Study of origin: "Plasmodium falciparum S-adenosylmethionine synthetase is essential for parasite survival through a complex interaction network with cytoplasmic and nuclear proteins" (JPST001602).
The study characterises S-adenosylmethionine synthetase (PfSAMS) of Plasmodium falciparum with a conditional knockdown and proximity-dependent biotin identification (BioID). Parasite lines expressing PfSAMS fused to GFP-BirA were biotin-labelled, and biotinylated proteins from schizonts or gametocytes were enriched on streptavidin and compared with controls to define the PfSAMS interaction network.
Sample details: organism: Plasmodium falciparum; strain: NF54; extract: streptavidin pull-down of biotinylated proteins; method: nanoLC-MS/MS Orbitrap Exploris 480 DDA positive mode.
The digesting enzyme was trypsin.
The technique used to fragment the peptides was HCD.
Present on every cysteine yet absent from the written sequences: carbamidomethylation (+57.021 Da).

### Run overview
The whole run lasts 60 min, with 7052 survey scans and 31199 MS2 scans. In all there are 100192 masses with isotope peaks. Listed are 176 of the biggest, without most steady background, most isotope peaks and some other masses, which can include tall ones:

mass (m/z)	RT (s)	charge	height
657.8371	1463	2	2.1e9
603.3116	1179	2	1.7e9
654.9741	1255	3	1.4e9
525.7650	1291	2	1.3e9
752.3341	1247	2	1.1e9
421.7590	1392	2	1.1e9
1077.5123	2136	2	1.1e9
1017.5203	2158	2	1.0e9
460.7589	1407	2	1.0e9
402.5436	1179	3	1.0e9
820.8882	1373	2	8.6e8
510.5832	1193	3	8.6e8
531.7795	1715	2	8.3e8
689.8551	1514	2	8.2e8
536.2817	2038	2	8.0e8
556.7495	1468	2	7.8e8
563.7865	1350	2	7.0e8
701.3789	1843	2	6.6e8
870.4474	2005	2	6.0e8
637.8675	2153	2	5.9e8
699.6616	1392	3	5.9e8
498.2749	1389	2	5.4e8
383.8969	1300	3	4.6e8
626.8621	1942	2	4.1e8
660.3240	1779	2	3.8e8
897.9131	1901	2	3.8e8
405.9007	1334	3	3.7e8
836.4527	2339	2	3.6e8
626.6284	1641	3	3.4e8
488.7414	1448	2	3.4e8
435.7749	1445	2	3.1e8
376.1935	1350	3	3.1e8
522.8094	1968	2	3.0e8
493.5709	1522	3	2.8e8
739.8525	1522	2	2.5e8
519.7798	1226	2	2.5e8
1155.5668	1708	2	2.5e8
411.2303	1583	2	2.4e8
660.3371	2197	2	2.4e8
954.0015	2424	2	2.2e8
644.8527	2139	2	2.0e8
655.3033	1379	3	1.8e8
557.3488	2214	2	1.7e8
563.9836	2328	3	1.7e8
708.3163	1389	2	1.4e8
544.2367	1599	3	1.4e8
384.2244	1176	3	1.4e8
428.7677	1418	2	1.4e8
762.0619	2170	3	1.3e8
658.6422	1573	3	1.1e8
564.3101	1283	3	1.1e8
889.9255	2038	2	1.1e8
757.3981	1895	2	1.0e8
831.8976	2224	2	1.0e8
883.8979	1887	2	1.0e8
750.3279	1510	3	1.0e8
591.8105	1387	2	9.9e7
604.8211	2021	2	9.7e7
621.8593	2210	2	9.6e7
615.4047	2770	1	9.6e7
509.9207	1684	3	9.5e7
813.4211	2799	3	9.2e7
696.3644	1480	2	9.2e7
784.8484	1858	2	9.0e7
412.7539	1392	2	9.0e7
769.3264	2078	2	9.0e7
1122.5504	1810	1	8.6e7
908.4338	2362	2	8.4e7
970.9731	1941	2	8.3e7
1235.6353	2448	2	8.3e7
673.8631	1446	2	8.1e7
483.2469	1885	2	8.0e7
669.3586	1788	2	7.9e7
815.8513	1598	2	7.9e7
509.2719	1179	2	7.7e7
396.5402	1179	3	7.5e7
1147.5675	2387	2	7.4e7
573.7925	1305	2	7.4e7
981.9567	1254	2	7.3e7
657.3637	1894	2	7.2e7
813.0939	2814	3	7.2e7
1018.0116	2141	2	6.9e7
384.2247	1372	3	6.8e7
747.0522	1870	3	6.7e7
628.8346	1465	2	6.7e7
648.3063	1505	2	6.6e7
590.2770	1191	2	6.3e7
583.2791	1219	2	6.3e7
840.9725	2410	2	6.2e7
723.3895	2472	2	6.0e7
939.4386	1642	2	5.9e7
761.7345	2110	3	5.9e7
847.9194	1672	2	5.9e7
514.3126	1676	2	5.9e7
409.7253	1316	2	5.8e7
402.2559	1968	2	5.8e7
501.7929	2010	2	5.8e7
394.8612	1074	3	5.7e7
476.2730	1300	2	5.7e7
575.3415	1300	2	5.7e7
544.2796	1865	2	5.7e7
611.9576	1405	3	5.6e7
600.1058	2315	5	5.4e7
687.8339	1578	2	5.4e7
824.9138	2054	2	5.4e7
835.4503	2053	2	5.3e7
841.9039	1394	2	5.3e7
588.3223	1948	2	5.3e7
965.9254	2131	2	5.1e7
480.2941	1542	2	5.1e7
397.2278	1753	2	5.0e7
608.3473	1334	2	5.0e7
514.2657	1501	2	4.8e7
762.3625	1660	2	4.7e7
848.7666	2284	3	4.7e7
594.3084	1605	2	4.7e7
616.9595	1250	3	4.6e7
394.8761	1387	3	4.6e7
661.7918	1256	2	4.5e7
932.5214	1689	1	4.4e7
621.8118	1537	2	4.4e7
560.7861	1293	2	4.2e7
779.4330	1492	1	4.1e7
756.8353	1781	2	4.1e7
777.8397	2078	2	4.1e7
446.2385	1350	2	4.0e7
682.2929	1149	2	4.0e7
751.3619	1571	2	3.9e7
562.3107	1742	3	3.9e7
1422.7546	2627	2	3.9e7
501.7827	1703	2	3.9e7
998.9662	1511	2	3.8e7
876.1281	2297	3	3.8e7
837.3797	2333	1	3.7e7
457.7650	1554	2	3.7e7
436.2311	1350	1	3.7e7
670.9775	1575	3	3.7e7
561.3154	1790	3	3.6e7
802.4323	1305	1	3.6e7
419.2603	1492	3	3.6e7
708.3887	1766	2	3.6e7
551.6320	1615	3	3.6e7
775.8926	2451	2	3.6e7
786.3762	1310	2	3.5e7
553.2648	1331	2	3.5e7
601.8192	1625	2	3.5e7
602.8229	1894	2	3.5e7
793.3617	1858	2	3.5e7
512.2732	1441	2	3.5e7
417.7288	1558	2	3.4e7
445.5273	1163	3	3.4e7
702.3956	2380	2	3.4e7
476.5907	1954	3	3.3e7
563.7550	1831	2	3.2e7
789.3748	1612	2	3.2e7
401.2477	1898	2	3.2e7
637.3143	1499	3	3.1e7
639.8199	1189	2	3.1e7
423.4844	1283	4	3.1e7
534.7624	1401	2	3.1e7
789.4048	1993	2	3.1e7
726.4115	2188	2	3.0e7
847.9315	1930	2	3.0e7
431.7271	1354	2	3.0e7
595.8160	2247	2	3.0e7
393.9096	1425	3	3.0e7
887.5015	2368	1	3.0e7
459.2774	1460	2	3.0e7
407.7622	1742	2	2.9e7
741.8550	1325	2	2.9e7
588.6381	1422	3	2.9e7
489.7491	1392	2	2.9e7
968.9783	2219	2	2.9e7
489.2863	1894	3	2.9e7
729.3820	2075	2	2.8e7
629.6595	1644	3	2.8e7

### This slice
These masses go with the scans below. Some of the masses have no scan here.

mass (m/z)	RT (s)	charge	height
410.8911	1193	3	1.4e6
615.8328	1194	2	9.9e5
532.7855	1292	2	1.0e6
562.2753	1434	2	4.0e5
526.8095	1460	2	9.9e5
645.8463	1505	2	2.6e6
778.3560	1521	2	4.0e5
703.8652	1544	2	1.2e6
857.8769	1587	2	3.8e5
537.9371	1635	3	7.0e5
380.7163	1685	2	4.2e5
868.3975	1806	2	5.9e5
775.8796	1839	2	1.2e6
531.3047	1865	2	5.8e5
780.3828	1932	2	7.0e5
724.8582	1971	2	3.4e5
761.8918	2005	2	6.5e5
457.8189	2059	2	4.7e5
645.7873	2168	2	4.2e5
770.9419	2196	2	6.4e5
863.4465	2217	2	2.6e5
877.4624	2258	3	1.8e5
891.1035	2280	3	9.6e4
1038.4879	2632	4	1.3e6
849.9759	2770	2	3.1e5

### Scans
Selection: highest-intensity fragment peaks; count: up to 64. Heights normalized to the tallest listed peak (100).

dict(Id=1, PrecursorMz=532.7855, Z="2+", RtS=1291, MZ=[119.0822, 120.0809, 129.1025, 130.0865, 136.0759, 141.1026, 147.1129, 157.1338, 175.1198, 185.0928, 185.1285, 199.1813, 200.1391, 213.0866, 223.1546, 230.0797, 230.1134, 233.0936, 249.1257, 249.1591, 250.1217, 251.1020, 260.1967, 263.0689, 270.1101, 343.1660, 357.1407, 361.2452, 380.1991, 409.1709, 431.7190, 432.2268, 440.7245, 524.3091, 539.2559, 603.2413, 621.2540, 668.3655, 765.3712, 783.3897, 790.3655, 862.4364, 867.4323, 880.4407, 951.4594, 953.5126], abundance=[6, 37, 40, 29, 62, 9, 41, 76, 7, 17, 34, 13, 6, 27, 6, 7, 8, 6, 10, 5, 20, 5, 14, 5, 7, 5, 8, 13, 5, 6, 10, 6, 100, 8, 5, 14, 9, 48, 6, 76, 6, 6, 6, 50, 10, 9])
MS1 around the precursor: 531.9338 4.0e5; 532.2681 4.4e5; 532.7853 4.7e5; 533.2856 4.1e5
Matched peaks:
- 147.11: y1 +K
- 260.20: y2 +L
- 361.25: y3 +T
- 524.31: y4 +Y
- 668.37: y6 +GS
- 783.39: y7 +D
- 880.44: y8 +P
- 440.72: y8++
- 185.13: b2 +IA
- 129.10: y1-H2O
- 130.09: y1-NH3
- 765.37: y7-H2O
- 862.44: y8-H2O
- 431.72: y8-H2O++
- 157.13: a2
- 185.09: internal PD-CO
- 213.09: internal PD
- 233.09: internal SY-H2O
- 251.10: internal SY
- 270.11: internal PDG
- 357.14: internal PDGS
- 409.17: internal GSYT
- 621.25: internal PDGSYT
- 136.08: Y immonium
Peptide: IAPDGSYTLK
Posterior probability: 99%
Not ruled out: none found

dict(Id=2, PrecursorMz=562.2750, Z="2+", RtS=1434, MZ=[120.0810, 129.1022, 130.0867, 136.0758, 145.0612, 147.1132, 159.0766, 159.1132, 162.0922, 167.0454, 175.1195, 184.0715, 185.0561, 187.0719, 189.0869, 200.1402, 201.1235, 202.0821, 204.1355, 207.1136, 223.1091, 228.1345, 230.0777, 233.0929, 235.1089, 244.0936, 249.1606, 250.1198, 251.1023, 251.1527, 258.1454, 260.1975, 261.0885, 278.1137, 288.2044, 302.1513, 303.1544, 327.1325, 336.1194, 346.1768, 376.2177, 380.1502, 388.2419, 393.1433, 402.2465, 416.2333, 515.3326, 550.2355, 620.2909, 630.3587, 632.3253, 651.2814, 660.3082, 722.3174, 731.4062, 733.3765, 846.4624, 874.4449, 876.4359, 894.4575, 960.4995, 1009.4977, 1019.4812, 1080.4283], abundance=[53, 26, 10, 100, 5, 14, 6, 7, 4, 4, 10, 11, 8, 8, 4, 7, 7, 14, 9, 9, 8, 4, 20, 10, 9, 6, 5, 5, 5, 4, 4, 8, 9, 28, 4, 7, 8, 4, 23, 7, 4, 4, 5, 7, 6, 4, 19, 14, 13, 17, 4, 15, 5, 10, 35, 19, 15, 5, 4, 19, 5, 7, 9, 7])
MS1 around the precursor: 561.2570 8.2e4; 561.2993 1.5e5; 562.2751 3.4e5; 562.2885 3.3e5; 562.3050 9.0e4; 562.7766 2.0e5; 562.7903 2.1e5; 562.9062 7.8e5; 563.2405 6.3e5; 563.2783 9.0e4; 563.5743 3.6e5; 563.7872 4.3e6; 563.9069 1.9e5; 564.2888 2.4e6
Matched peaks:
- 175.12: y1 +R
- 288.20: y2 +L
- 402.25: y3 +N
- 515.33: y4 +I
- 630.36: y5 +D
- 731.41: y6 +T
- 1009.50: y8 +DY
- 230.08: b2 +ND
- 393.14: b3 +Y
- 202.08: a2
- 136.08: Y immonium
Peptide: NDYTDINLR
Posterior probability: 99%
Not ruled out: none found

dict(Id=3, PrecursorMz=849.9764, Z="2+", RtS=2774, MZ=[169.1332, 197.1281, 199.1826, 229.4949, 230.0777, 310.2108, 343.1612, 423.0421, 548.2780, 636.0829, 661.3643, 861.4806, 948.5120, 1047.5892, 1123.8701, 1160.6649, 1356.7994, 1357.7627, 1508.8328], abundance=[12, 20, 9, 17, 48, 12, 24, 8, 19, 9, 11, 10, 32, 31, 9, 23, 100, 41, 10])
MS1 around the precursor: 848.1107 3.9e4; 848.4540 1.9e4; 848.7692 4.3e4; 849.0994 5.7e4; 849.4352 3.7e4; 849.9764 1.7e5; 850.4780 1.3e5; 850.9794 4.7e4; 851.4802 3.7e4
Matched peaks:
- 548.28: y4
- 661.36: y5 +L
- 861.48: y7 +SL
- 948.51: y8 +S
- 1047.59: y9 +V
- 1160.66: y10 +I
- 1356.80: y12 +PV
- 230.08: b2 +ND
- 343.16: b3 +I
- 169.13: internal PV-CO
- 197.13: internal PV
- 310.21: internal IPV
Peptide: NDIPVIVSSLLPFER
Posterior probability: 99%
Not ruled out: none found

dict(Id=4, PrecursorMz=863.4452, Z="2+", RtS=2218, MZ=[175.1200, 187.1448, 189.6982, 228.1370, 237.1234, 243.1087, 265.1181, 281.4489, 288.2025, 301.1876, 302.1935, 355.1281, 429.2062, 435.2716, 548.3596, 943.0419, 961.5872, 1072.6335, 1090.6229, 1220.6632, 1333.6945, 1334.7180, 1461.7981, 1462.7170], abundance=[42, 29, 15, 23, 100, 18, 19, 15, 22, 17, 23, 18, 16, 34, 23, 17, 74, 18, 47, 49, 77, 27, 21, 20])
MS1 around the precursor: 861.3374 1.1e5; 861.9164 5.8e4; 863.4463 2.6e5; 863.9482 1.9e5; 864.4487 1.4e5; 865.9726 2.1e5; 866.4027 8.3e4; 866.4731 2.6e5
Matched peaks:
- 175.12: y1 +R
- 288.20: y2 +L
- 435.27: y3 +F
- 548.36: y4 +L
- 961.59: y8
- 1090.62: y9 +E
- 1333.69: y11 +NE
- 1461.80: y12 +Q
- 265.12: b2 +TY
- 1072.63: y9-H2O
- 237.12: a2
- 243.11: internal QN
Peptide: TYQNEEVSNILFLR
Posterior probability: 99%
Not ruled out: none found

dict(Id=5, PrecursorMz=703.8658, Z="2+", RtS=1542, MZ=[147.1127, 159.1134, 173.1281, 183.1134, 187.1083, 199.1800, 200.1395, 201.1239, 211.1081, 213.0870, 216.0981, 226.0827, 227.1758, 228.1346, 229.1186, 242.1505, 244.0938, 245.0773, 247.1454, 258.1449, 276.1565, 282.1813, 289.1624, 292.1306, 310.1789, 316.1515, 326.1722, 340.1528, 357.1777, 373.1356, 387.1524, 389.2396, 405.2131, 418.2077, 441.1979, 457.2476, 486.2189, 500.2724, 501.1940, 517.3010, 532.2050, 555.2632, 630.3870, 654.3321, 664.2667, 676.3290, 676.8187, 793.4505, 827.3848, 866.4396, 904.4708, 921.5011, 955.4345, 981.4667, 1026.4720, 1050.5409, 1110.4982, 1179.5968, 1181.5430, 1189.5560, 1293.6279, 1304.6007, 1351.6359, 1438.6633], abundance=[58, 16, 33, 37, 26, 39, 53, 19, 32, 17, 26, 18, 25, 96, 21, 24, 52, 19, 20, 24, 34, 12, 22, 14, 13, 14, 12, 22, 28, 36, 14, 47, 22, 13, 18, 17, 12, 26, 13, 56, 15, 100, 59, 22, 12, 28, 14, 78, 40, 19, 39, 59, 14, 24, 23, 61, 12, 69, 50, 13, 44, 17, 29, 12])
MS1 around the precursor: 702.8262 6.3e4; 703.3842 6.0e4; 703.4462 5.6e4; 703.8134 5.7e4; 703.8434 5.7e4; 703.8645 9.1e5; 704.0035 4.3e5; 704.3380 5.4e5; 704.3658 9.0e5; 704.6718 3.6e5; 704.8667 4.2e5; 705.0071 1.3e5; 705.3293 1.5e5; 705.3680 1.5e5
Matched peaks:
- 147.11: y1 +K
- 276.16: y2 +E
- 389.24: y3 +L
- 517.30: y4 +Q
- 630.39: y5 +I
- 793.45: y6 +Y
- 921.50: y7 +Q
- 1050.54: y8 +E
- 1179.60: y9 +E
- 1293.63: y10 +N
- 228.13: b2 +IN
- 357.18: b3 +E
- 486.22: b4 +E
- 258.14: y2-H2O
- 500.27: y4-NH3
- 904.47: y7-NH3
- 211.11: b2-NH3
- 340.15: b3-NH3
- 200.14: a2
- 216.10: internal NE-CO
- 226.08: internal NE-H2O
- 242.15: internal IQ
- 244.09: internal NE
- 292.13: internal QY
- 373.14: internal NEE
- 387.15: internal EEQ
- 405.21: internal QYI
- 501.19: internal NEEQ
Peptide: INEEQYIQLEK
Posterior probability: 99%
Not ruled out: none found

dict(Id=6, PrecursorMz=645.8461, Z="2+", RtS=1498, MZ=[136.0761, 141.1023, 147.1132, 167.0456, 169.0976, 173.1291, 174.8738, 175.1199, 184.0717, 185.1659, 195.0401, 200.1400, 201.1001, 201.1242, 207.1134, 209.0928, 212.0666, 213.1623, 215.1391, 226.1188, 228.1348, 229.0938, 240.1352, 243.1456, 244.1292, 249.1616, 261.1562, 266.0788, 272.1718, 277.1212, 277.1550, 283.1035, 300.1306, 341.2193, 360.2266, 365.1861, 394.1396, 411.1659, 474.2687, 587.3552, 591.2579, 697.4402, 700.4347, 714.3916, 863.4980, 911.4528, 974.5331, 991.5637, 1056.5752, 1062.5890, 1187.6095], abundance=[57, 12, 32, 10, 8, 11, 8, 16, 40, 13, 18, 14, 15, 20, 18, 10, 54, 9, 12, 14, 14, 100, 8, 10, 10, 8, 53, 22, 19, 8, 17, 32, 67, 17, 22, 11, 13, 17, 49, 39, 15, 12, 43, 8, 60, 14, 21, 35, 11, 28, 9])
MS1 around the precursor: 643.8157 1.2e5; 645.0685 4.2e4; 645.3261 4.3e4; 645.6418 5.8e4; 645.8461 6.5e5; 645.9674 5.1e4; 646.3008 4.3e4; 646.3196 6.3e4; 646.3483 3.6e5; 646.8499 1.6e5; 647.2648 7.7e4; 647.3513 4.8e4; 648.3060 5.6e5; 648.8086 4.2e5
Matched peaks:
- 147.11: y1 +K
- 261.16: y2 +N
- 360.23: y3 +V
- 474.27: y4 +N
- 587.36: y5 +L
- 700.43: y6 +L
- 863.50: y7 +Y
- 991.56: y8 +Q
- 1062.59: y9 +A
- 229.09: b2 +NN
- 300.13: b3 +A
- 591.26: b5 +QY
- 243.15: y2-H2O
- 244.13: y2-NH3
- 974.53: y8-NH3
- 212.07: b2-NH3
- 283.10: b3-NH3
- 411.17: b4-NH3
- 201.10: a2
- 200.14: internal LN-CO
- 228.13: internal LN
- 249.16: internal YL-CO
- 277.16: internal YL
- 341.22: internal LLN
- 136.08: Y immonium
Peptide: NNAQYLLNVNK
Posterior probability: 99%
Not ruled out: none found

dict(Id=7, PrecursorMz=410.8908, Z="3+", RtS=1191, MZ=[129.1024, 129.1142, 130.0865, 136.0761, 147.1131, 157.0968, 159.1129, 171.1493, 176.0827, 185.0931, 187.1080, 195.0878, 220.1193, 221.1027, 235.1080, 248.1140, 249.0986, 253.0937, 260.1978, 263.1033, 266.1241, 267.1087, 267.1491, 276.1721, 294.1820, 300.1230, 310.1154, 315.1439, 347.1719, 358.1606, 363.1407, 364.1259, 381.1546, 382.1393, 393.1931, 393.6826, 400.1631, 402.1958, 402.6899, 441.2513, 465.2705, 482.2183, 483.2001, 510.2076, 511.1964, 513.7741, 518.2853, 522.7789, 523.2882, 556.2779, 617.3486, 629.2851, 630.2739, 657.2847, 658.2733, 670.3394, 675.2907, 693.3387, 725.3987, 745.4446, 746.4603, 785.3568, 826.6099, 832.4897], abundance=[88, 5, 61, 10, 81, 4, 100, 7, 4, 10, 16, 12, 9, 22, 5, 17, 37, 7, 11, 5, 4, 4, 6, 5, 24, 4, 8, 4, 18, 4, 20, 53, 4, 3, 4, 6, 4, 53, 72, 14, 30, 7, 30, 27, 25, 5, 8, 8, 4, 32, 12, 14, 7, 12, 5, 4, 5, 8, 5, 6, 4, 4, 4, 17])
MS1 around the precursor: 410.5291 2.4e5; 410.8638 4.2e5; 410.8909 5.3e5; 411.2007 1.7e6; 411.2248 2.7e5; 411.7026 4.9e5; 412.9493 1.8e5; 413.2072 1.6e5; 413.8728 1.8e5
Matched peaks:
- 147.11: y1 +K
- 260.20: y2 +I
- 518.29: y4 +EE
- 617.35: y5 +V
- 745.44: y6 +K
- 832.49: y7 +S
- 465.27: y8++ +P
- 522.78: y9++ +D
- 187.11: b2 +SV
- 129.10: y1-H2O
- 130.09: y1-NH3
- 513.77: y9-H2O++
- 159.11: a2
- 358.16: internal VEE
- 670.34: internal PSKVEE
Peptide: SVDPSKVEEIK
Posterior probability: 99%
Not ruled out: none found

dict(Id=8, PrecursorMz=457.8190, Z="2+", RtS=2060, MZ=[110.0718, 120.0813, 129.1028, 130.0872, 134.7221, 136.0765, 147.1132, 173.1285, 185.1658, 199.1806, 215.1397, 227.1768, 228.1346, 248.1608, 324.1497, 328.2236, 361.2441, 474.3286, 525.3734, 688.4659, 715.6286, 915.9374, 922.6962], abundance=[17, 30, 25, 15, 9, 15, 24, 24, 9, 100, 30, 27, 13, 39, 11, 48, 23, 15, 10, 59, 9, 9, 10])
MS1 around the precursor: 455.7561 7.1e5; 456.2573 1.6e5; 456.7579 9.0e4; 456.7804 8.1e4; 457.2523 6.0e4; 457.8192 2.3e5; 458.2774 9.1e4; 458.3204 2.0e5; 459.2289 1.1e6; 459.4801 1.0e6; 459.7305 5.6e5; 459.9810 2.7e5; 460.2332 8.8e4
Matched peaks:
- 147.11: y1 +K
- 248.16: y2 +T
- 361.24: y3 +I
- 474.33: y4 +L
- 688.47: y6 +TL
- 227.18: b2 +II
- 328.22: b3 +T
- 129.10: y1-H2O
- 130.09: y1-NH3
- 199.18: a2
- 215.14: internal IT
Peptide: IITLLITK
Posterior probability: 99%
Not ruled out: none found

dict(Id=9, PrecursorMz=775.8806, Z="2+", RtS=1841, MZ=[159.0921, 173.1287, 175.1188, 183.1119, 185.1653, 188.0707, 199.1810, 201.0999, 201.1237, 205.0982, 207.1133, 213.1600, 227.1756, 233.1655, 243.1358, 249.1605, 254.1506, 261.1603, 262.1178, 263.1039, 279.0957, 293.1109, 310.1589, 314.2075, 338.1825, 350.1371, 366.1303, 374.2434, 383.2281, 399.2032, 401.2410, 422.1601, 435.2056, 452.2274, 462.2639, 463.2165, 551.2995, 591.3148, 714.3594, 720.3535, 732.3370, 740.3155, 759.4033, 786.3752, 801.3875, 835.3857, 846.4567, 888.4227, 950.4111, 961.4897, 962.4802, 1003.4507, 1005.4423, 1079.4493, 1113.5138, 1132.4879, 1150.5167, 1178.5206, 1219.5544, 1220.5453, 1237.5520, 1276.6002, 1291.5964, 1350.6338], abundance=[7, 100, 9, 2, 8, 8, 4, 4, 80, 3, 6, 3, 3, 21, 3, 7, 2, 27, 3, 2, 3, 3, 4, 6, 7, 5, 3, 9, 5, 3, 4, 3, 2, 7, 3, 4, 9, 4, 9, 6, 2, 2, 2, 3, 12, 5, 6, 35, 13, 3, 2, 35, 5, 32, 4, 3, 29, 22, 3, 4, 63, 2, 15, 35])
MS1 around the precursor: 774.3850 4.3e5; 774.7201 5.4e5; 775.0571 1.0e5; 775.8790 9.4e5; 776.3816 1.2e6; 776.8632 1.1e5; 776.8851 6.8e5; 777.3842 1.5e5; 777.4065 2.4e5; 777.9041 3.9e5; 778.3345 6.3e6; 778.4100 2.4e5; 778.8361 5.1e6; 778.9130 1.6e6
Matched peaks:
- 175.12: y1 +R
- 338.18: y2 +Y
- 452.23: y3 +N
- 551.30: y4 +V
- 714.36: y5 +Y
- 801.39: y6 +S
- 888.42: y7 +S
- 1003.45: y8 +D
- 1150.52: y9 +F
- 1237.55: y10 +S
- 1350.63: y11 +I
- 201.12: b2 +TV
- 314.21: b3 +I
- 401.24: b4 +S
- 183.11: b2-H2O
- 383.23: b4-H2O
- 173.13: a2
- 185.17: internal VI-CO
- 213.16: internal VI
- 263.10: internal FD
- 350.14: internal SFD
- 463.22: internal ISFD
Peptide: TVISFDSSYVNYR
Posterior probability: 99%
Not ruled out: none found

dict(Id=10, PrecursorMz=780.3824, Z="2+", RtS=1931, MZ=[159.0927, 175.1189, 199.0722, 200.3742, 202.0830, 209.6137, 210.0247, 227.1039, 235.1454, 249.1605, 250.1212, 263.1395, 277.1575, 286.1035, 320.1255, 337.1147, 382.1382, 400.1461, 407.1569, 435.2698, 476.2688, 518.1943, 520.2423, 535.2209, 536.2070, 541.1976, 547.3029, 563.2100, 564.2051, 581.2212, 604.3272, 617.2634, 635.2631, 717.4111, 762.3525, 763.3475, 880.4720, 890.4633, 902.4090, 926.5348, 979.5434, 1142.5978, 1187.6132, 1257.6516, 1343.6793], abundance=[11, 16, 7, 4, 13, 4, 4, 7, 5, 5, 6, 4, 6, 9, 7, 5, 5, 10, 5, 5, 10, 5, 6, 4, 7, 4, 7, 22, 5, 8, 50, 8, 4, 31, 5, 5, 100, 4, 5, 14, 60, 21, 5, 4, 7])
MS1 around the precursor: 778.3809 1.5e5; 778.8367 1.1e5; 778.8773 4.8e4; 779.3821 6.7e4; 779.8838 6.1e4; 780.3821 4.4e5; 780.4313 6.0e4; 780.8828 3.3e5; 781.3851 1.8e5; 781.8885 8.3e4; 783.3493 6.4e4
Matched peaks:
- 175.12: y1 +R
- 476.27: y4 +GIM
- 547.30: y5 +A
- 604.33: y6 +G
- 717.41: y7 +L
- 880.47: y8 +Y
- 979.54: y9 +V
- 1142.60: y10 +Y
- 1343.68: y12 +SN
- 581.22: b5
- 199.07: b2-H2O
- 286.10: b3-H2O
- 400.15: b4-H2O
- 563.21: b5-H2O
- 202.08: internal SN
- 235.15: internal YV-CO
- 249.16: internal YL-CO
- 263.14: internal YV
- 277.16: internal YL
Peptide: ESSNYVYLGAGIMR
Posterior probability: 99%
Not ruled out: none found

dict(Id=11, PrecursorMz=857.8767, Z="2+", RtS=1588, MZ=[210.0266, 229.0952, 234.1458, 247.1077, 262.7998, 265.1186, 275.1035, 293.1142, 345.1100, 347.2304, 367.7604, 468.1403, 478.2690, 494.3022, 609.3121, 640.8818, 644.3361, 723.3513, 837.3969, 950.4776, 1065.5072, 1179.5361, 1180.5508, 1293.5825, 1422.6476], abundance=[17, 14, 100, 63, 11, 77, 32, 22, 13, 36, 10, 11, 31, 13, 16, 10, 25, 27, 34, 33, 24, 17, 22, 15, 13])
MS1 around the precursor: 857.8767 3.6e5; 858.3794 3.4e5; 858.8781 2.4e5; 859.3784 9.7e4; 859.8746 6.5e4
Matched peaks:
- 234.15: y2 +SK
- 347.23: y3 +I
- 478.27: y4 +M
- 609.31: y5 +M
- 723.35: y6 +N
- 837.40: y7 +N
- 950.48: y8 +L
- 1065.51: y9 +D
- 1179.54: y10 +N
- 1293.58: y11 +N
- 1422.65: y12 +E
- 293.11: b2 +EY
- 275.10: b2-H2O
- 265.12: a2
- 229.10: internal NN
Peptide: EYENNDLNNMMISK
Posterior probability: 99%
Not ruled out: none found

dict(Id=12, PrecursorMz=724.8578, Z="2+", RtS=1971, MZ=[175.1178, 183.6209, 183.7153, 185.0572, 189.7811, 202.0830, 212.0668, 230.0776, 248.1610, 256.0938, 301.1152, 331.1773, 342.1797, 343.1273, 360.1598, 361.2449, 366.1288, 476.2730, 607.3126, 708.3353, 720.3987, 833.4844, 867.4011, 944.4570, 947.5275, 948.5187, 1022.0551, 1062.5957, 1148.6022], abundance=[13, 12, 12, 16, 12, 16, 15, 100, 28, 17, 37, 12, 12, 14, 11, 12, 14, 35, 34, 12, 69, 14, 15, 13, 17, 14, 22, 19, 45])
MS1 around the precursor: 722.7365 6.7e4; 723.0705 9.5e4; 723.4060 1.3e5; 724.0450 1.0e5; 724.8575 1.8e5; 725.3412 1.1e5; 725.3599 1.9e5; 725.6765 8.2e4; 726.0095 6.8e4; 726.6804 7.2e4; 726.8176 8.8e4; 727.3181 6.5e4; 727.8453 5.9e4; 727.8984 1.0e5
Matched peaks:
- 248.16: y2 +TK
- 361.24: y3 +I
- 476.27: y4 +D
- 607.31: y5 +M
- 720.40: y6 +I
- 833.48: y7 +I
- 947.53: y8 +N
- 1148.60: y10 +SN
- 230.08: b2 +DN
- 301.12: b3 +A
- 212.07: b2-H2O
- 202.08: a2
- 342.18: internal NNI
- 360.16: internal IMD
Peptide: DNASNNIIMDITK
Posterior probability: 99%
Not ruled out: none found

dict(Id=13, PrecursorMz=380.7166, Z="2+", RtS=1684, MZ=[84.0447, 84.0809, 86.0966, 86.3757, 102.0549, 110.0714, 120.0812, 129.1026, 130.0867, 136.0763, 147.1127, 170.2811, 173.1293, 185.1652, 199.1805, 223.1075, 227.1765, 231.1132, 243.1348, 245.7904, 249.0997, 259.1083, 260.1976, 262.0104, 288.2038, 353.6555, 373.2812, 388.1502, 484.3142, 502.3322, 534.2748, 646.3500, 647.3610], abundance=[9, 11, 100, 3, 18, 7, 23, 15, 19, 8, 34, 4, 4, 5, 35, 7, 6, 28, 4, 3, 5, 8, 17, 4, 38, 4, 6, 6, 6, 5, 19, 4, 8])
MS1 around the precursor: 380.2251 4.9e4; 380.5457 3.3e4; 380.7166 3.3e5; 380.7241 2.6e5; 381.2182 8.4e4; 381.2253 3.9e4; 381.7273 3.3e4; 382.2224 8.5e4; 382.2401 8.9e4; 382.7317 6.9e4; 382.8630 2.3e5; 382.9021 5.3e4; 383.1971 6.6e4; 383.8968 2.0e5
Matched peaks:
- 147.11: y1 +K
- 260.20: y2 +L
- 373.28: y3 +L
- 502.33: y4 +E
- 259.11: b3 +GSN
- 388.15: b4 +E
- 129.10: y1-H2O
- 130.09: y1-NH3
- 484.31: y4-H2O
- 231.11: a3
- 199.18: internal LL-CO
- 227.18: internal LL
- 243.13: internal EL
- 84.04: E-H2O immonium
- 84.08: K-NH3 immonium
- 86.10: L/I immonium
- 102.05: E immonium
Peptide: GSNELLK
Posterior probability: 65%
Not ruled out: anything else (35%)

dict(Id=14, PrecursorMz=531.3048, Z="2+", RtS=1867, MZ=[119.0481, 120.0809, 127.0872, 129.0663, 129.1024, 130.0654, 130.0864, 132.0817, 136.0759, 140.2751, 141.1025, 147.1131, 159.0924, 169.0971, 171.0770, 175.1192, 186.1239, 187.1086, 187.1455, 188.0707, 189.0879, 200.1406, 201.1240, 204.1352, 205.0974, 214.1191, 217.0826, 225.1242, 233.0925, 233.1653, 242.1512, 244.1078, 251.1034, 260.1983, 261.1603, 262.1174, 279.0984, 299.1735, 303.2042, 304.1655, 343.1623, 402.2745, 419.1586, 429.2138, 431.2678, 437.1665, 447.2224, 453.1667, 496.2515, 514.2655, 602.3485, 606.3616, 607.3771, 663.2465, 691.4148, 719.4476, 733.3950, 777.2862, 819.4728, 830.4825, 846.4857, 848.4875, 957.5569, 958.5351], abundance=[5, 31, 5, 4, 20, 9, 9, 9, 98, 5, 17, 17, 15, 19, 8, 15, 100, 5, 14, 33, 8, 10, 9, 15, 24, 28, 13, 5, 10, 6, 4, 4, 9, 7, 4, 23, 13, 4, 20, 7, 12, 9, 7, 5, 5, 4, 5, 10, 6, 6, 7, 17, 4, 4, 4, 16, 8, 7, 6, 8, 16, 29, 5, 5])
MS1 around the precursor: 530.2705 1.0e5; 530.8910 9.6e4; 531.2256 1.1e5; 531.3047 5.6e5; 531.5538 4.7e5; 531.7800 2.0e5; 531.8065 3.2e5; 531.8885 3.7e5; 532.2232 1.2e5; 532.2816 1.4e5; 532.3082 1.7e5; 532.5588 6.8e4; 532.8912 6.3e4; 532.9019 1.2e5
Matched peaks:
- 147.11: y1 +K
- 204.14: y2 +G
- 303.20: y3 +V
- 402.27: y4 +V
- 606.36: y6 +GF
- 719.45: y7 +I
- 848.49: y8 +E
- 214.12: b2 +NV
- 343.16: b3 +E
- 129.10: y1-H2O
- 130.09: y1-NH3
- 187.11: y2-NH3
- 830.48: y8-H2O
- 186.12: a2
- 304.17: internal GFV
- 447.22: internal EIGF
- 120.08: F immonium
Peptide: NVEIGFVVGK
Posterior probability: 99%
Not ruled out: none found

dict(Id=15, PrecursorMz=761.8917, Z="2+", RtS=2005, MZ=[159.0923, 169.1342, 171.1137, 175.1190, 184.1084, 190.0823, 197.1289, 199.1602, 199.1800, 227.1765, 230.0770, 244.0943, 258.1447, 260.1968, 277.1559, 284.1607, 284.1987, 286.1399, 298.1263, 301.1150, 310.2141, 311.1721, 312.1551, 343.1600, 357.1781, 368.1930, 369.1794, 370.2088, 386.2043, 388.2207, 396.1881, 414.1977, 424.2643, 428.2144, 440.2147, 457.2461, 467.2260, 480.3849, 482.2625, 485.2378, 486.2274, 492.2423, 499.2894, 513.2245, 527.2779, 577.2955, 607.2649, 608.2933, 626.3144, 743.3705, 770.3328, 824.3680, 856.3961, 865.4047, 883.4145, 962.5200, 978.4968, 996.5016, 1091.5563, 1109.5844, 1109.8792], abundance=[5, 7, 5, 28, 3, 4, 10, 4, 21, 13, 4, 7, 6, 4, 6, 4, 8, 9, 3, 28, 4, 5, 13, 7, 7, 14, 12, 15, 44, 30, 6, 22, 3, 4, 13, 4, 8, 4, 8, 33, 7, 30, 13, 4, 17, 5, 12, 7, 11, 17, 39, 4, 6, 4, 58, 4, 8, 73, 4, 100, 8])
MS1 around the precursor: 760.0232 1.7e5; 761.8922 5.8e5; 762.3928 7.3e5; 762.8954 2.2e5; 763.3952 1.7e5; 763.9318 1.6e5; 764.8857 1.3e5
Matched peaks:
- 175.12: y1 +R
- 492.24: y4 +TTD
- 607.26: y5 +D
- 770.33: y6 +Y
- 883.41: y7 +I
- 996.50: y8 +I
- 1109.58: y9 +I
- 244.09: b3 +GAD
- 301.12: b4 +G
- 414.20: b5 +I
- 527.28: b6 +I
- 865.40: y7-H2O
- 978.50: y8-H2O
- 396.19: b5-H2O
- 386.20: a5
- 499.29: a6
- 171.11: internal GI
- 199.18: internal II-CO
- 227.18: internal II
- 277.16: internal IY
- 284.20: internal GII
- 286.14: internal DGI
- 357.18: internal ADGI
Peptide: GADGIIIIYDTTDR
Posterior probability: 99%
Not ruled out: none found

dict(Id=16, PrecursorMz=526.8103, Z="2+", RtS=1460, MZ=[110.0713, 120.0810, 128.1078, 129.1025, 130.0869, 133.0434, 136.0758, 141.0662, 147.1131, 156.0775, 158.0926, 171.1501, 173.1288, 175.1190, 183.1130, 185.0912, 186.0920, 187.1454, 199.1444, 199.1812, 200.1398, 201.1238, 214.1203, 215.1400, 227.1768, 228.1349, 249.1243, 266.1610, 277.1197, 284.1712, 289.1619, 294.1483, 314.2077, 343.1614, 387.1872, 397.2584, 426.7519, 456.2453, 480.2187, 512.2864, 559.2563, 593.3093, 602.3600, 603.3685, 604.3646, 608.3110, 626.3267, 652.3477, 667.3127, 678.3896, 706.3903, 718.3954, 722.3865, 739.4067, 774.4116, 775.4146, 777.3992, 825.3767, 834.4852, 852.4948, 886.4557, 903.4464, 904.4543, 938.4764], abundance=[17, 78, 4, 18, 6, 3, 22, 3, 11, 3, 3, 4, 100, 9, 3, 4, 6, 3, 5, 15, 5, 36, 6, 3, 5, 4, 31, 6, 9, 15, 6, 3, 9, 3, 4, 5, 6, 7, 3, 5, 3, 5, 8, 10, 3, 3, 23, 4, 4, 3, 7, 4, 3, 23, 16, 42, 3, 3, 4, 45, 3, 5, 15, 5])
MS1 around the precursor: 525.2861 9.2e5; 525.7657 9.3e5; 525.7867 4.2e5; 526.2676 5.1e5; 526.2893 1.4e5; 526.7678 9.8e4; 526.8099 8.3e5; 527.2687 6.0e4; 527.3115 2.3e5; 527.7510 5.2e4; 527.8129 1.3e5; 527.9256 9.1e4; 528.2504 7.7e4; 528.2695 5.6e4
Matched peaks: no assignments
Peptide: no peptide assigned

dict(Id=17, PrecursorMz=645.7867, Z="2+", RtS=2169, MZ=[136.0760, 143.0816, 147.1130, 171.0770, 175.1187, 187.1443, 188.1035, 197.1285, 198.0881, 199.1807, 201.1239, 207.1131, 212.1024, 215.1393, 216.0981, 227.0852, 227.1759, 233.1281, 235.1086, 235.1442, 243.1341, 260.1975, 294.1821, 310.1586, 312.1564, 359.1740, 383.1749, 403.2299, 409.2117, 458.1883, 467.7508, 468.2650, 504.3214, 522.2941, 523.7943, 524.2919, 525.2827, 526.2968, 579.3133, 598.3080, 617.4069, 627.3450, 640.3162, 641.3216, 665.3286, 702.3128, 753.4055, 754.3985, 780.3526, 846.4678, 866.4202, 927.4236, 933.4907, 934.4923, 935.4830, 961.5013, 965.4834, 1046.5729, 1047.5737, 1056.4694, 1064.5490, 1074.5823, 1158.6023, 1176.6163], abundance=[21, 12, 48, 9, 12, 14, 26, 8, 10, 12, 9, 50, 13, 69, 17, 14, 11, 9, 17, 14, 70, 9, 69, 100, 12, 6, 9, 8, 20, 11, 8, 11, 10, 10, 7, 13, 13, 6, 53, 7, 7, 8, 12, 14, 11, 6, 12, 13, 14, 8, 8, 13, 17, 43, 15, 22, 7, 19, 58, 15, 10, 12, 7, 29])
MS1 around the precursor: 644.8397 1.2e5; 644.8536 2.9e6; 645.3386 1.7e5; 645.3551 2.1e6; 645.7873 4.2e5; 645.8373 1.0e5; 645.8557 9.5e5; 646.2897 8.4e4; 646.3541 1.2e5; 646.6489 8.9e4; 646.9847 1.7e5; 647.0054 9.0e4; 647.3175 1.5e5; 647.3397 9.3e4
Matched peaks:
- 175.12: y1 +R
- 403.23: y3 +ID
- 665.33: y5 +FD
- 780.35: y6 +D
- 927.42: y7 +F
- 1056.47: y8 +E
- 235.11: b2 +SF
- 207.11: a2
Peptide: SFEFDFDIDR
Posterior probability: 90%
Not ruled out: none found

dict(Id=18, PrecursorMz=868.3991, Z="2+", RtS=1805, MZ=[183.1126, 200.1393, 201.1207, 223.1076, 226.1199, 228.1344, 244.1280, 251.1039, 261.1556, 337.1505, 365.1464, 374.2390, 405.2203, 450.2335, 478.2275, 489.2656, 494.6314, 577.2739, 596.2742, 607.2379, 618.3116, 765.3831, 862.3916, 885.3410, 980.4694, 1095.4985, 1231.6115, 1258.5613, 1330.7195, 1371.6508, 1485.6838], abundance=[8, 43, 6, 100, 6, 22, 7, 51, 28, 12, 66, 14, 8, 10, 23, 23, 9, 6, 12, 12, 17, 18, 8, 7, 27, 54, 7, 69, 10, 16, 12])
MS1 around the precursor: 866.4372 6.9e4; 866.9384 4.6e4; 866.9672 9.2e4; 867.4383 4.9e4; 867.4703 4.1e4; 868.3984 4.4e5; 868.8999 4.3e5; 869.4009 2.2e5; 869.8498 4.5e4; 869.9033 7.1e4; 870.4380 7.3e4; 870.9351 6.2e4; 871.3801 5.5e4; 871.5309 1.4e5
Matched peaks:
- 261.16: y2 +NK
- 374.24: y3 +I
- 489.27: y4 +D
- 618.31: y5 +E
- 765.38: y6 +F
- 980.47: y8 +TN
- 1095.50: y9 +D
- 1258.56: y10 +Y
- 1371.65: y11 +L
- 1485.68: y12 +N
- 251.10: b2 +SY
- 365.15: b3 +N
- 478.23: b4 +L
- 244.13: y2-NH3
- 862.39: y7-NH3
- 223.11: a2
- 337.15: a3
- 450.23: a4
- 200.14: internal NL-CO
- 228.13: internal NL
Peptide: SYNLYDTNFEDINK
Posterior probability: 99%
Not ruled out: none found

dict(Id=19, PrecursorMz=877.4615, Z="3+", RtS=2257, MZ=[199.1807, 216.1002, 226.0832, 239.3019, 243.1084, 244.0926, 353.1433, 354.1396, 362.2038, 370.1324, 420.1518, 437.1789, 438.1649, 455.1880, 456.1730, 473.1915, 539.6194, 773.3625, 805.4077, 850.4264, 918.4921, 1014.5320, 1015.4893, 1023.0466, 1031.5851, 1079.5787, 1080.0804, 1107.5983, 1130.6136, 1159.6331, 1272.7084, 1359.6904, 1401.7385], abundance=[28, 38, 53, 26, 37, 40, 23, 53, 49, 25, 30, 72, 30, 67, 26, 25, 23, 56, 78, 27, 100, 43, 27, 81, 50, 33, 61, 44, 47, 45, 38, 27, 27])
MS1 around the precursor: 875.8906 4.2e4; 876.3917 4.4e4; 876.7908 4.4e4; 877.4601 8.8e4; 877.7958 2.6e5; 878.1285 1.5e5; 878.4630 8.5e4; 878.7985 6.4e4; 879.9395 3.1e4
Matched peaks:
- 362.20: y3 +SQK
- 805.41: y7
- 918.49: y8 +L
- 1031.59: y9 +I
- 1159.63: y10 +Q
- 1272.71: y11 +I
- 1401.74: y12 +E
- 1023.05: y18++
- 1079.58: y19++ +I
- 244.09: b2 +EN
- 473.19: b4 +QT
- 1014.53: y9-NH3
- 226.08: b2-H2O
- 354.14: b3-H2O
- 455.19: b4-H2O
- 456.17: b4-NH3
- 216.10: a2
- 243.11: internal NQ
- 1080.08: y19++ isotope
Peptide: ENQTISLADEKEIQILNDLTSQK
Posterior probability: 90%
Not ruled out: none found

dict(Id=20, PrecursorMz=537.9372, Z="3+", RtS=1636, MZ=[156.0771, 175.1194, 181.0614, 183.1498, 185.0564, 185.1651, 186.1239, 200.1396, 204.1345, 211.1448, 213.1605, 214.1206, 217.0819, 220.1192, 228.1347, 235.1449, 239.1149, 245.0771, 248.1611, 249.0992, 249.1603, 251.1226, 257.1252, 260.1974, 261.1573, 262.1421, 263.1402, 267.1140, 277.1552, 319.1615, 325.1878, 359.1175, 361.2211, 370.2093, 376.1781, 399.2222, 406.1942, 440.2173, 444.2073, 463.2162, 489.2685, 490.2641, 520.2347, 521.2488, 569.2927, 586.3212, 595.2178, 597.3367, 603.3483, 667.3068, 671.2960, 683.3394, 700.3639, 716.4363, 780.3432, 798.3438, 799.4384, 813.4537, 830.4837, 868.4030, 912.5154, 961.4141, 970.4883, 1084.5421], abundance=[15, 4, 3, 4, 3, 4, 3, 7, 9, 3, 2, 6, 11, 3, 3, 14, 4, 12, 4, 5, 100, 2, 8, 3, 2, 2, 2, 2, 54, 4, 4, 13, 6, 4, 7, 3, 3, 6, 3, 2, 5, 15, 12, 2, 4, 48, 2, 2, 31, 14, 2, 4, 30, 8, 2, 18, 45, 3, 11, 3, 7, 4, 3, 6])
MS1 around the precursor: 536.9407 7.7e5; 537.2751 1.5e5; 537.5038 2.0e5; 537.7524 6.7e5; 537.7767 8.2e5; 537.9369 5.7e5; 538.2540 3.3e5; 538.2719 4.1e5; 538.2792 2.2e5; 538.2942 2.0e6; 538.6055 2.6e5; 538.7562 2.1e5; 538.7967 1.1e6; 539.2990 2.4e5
Matched peaks:
- 156.08: y1 +H
- 257.13: y2 +T
- 370.21: y3 +L
- 597.34: y5 +NI
- 1084.54: y9
- 263.14: b2 +YV
- 868.40: b7
- 239.11: y2-H2O
- 235.14: a2
Peptide: YVQHPENFNILTH
Posterior probability: 85%
Not ruled out: anything else (15%)

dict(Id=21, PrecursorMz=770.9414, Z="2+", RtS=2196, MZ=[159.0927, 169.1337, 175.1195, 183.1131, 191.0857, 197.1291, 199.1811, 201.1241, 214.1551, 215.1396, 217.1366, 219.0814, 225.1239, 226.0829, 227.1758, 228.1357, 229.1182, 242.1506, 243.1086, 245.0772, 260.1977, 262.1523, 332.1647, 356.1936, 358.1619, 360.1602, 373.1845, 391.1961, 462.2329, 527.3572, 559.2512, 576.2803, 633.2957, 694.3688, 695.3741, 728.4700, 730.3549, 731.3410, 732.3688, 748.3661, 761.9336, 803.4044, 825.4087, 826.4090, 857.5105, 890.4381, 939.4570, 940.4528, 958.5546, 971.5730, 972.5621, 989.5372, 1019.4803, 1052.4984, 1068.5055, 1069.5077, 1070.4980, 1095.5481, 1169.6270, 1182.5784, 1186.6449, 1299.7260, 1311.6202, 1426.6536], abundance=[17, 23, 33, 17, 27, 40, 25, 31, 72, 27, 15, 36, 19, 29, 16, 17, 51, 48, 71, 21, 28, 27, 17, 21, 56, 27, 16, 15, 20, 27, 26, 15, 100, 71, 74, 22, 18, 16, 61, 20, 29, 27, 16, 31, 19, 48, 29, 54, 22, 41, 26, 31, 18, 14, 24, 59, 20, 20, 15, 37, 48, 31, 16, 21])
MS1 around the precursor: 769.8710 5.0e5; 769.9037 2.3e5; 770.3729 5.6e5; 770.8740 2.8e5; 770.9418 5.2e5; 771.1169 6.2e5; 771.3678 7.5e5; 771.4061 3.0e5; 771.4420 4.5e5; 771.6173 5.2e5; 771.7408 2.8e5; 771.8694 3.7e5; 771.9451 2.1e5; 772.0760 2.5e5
Matched peaks:
- 260.20: y2 +LK
- 728.47: y6
- 857.51: y7 +E
- 958.55: y8 +T
- 1186.64: y10 +NN
- 1299.73: y11 +I
- 242.15: b2 +QL
- 1169.63: y10-NH3
- 225.12: b2-NH3
- 214.16: a2
- 761.93: precursor-H2O++
Peptide: QLINNTELQNLLK
Posterior probability: 98%
Not ruled out: none found

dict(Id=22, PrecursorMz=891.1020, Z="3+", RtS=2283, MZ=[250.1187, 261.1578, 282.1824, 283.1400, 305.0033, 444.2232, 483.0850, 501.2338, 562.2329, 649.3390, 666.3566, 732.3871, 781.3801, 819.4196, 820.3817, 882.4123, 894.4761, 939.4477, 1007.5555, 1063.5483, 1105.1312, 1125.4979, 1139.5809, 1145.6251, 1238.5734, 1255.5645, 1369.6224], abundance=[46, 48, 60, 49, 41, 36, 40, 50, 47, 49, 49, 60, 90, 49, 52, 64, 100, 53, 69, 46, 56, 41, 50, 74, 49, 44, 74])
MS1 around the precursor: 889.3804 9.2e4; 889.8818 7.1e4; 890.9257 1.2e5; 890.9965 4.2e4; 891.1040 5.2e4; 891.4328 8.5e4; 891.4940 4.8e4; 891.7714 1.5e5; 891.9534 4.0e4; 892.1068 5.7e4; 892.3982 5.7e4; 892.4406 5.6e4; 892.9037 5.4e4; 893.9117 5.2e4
Matched peaks:
- 732.39: y7
- 819.42: y8 +S
- 666.36: b6
- 781.38: b7 +D
- 894.48: b8 +I
- 1007.56: b9 +I
- 649.34: b6-NH3
Peptide: HTINLSDIINMNDEELSGDTQLAK
Posterior probability: 90%
Not ruled out: none found

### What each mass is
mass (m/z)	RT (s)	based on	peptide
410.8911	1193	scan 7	SVDPSKVEEIK
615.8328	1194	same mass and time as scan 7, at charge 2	SVDPSKVEEIK
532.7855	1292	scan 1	IAPDGSYTLK
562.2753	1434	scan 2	NDYTDINLR
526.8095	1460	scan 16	unknown
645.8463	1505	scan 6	NNAQYLLNVNK
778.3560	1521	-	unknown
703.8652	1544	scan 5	INEEQYIQLEK
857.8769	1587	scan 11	EYENNDLNNMMISK
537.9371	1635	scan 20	YVQHPENFNILTH
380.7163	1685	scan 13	GSNELLK (uncertain)
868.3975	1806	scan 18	SYNLYDTNFEDINK
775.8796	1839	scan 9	TVISFDSSYVNYR
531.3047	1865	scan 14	NVEIGFVVGK
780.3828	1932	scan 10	ESSNYVYLGAGIMR
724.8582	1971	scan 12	DNASNNIIMDITK
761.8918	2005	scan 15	GADGIIIIYDTTDR
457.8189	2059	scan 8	IITLLITK
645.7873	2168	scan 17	SFEFDFDIDR
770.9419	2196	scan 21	QLINNTELQNLLK
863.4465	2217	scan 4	TYQNEEVSNILFLR
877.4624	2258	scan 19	ENQTISLADEKEIQILNDLTSQK
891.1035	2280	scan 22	HTINLSDIINMNDEELSGDTQLAK
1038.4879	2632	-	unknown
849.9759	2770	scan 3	NDIPVIVSSLLPFER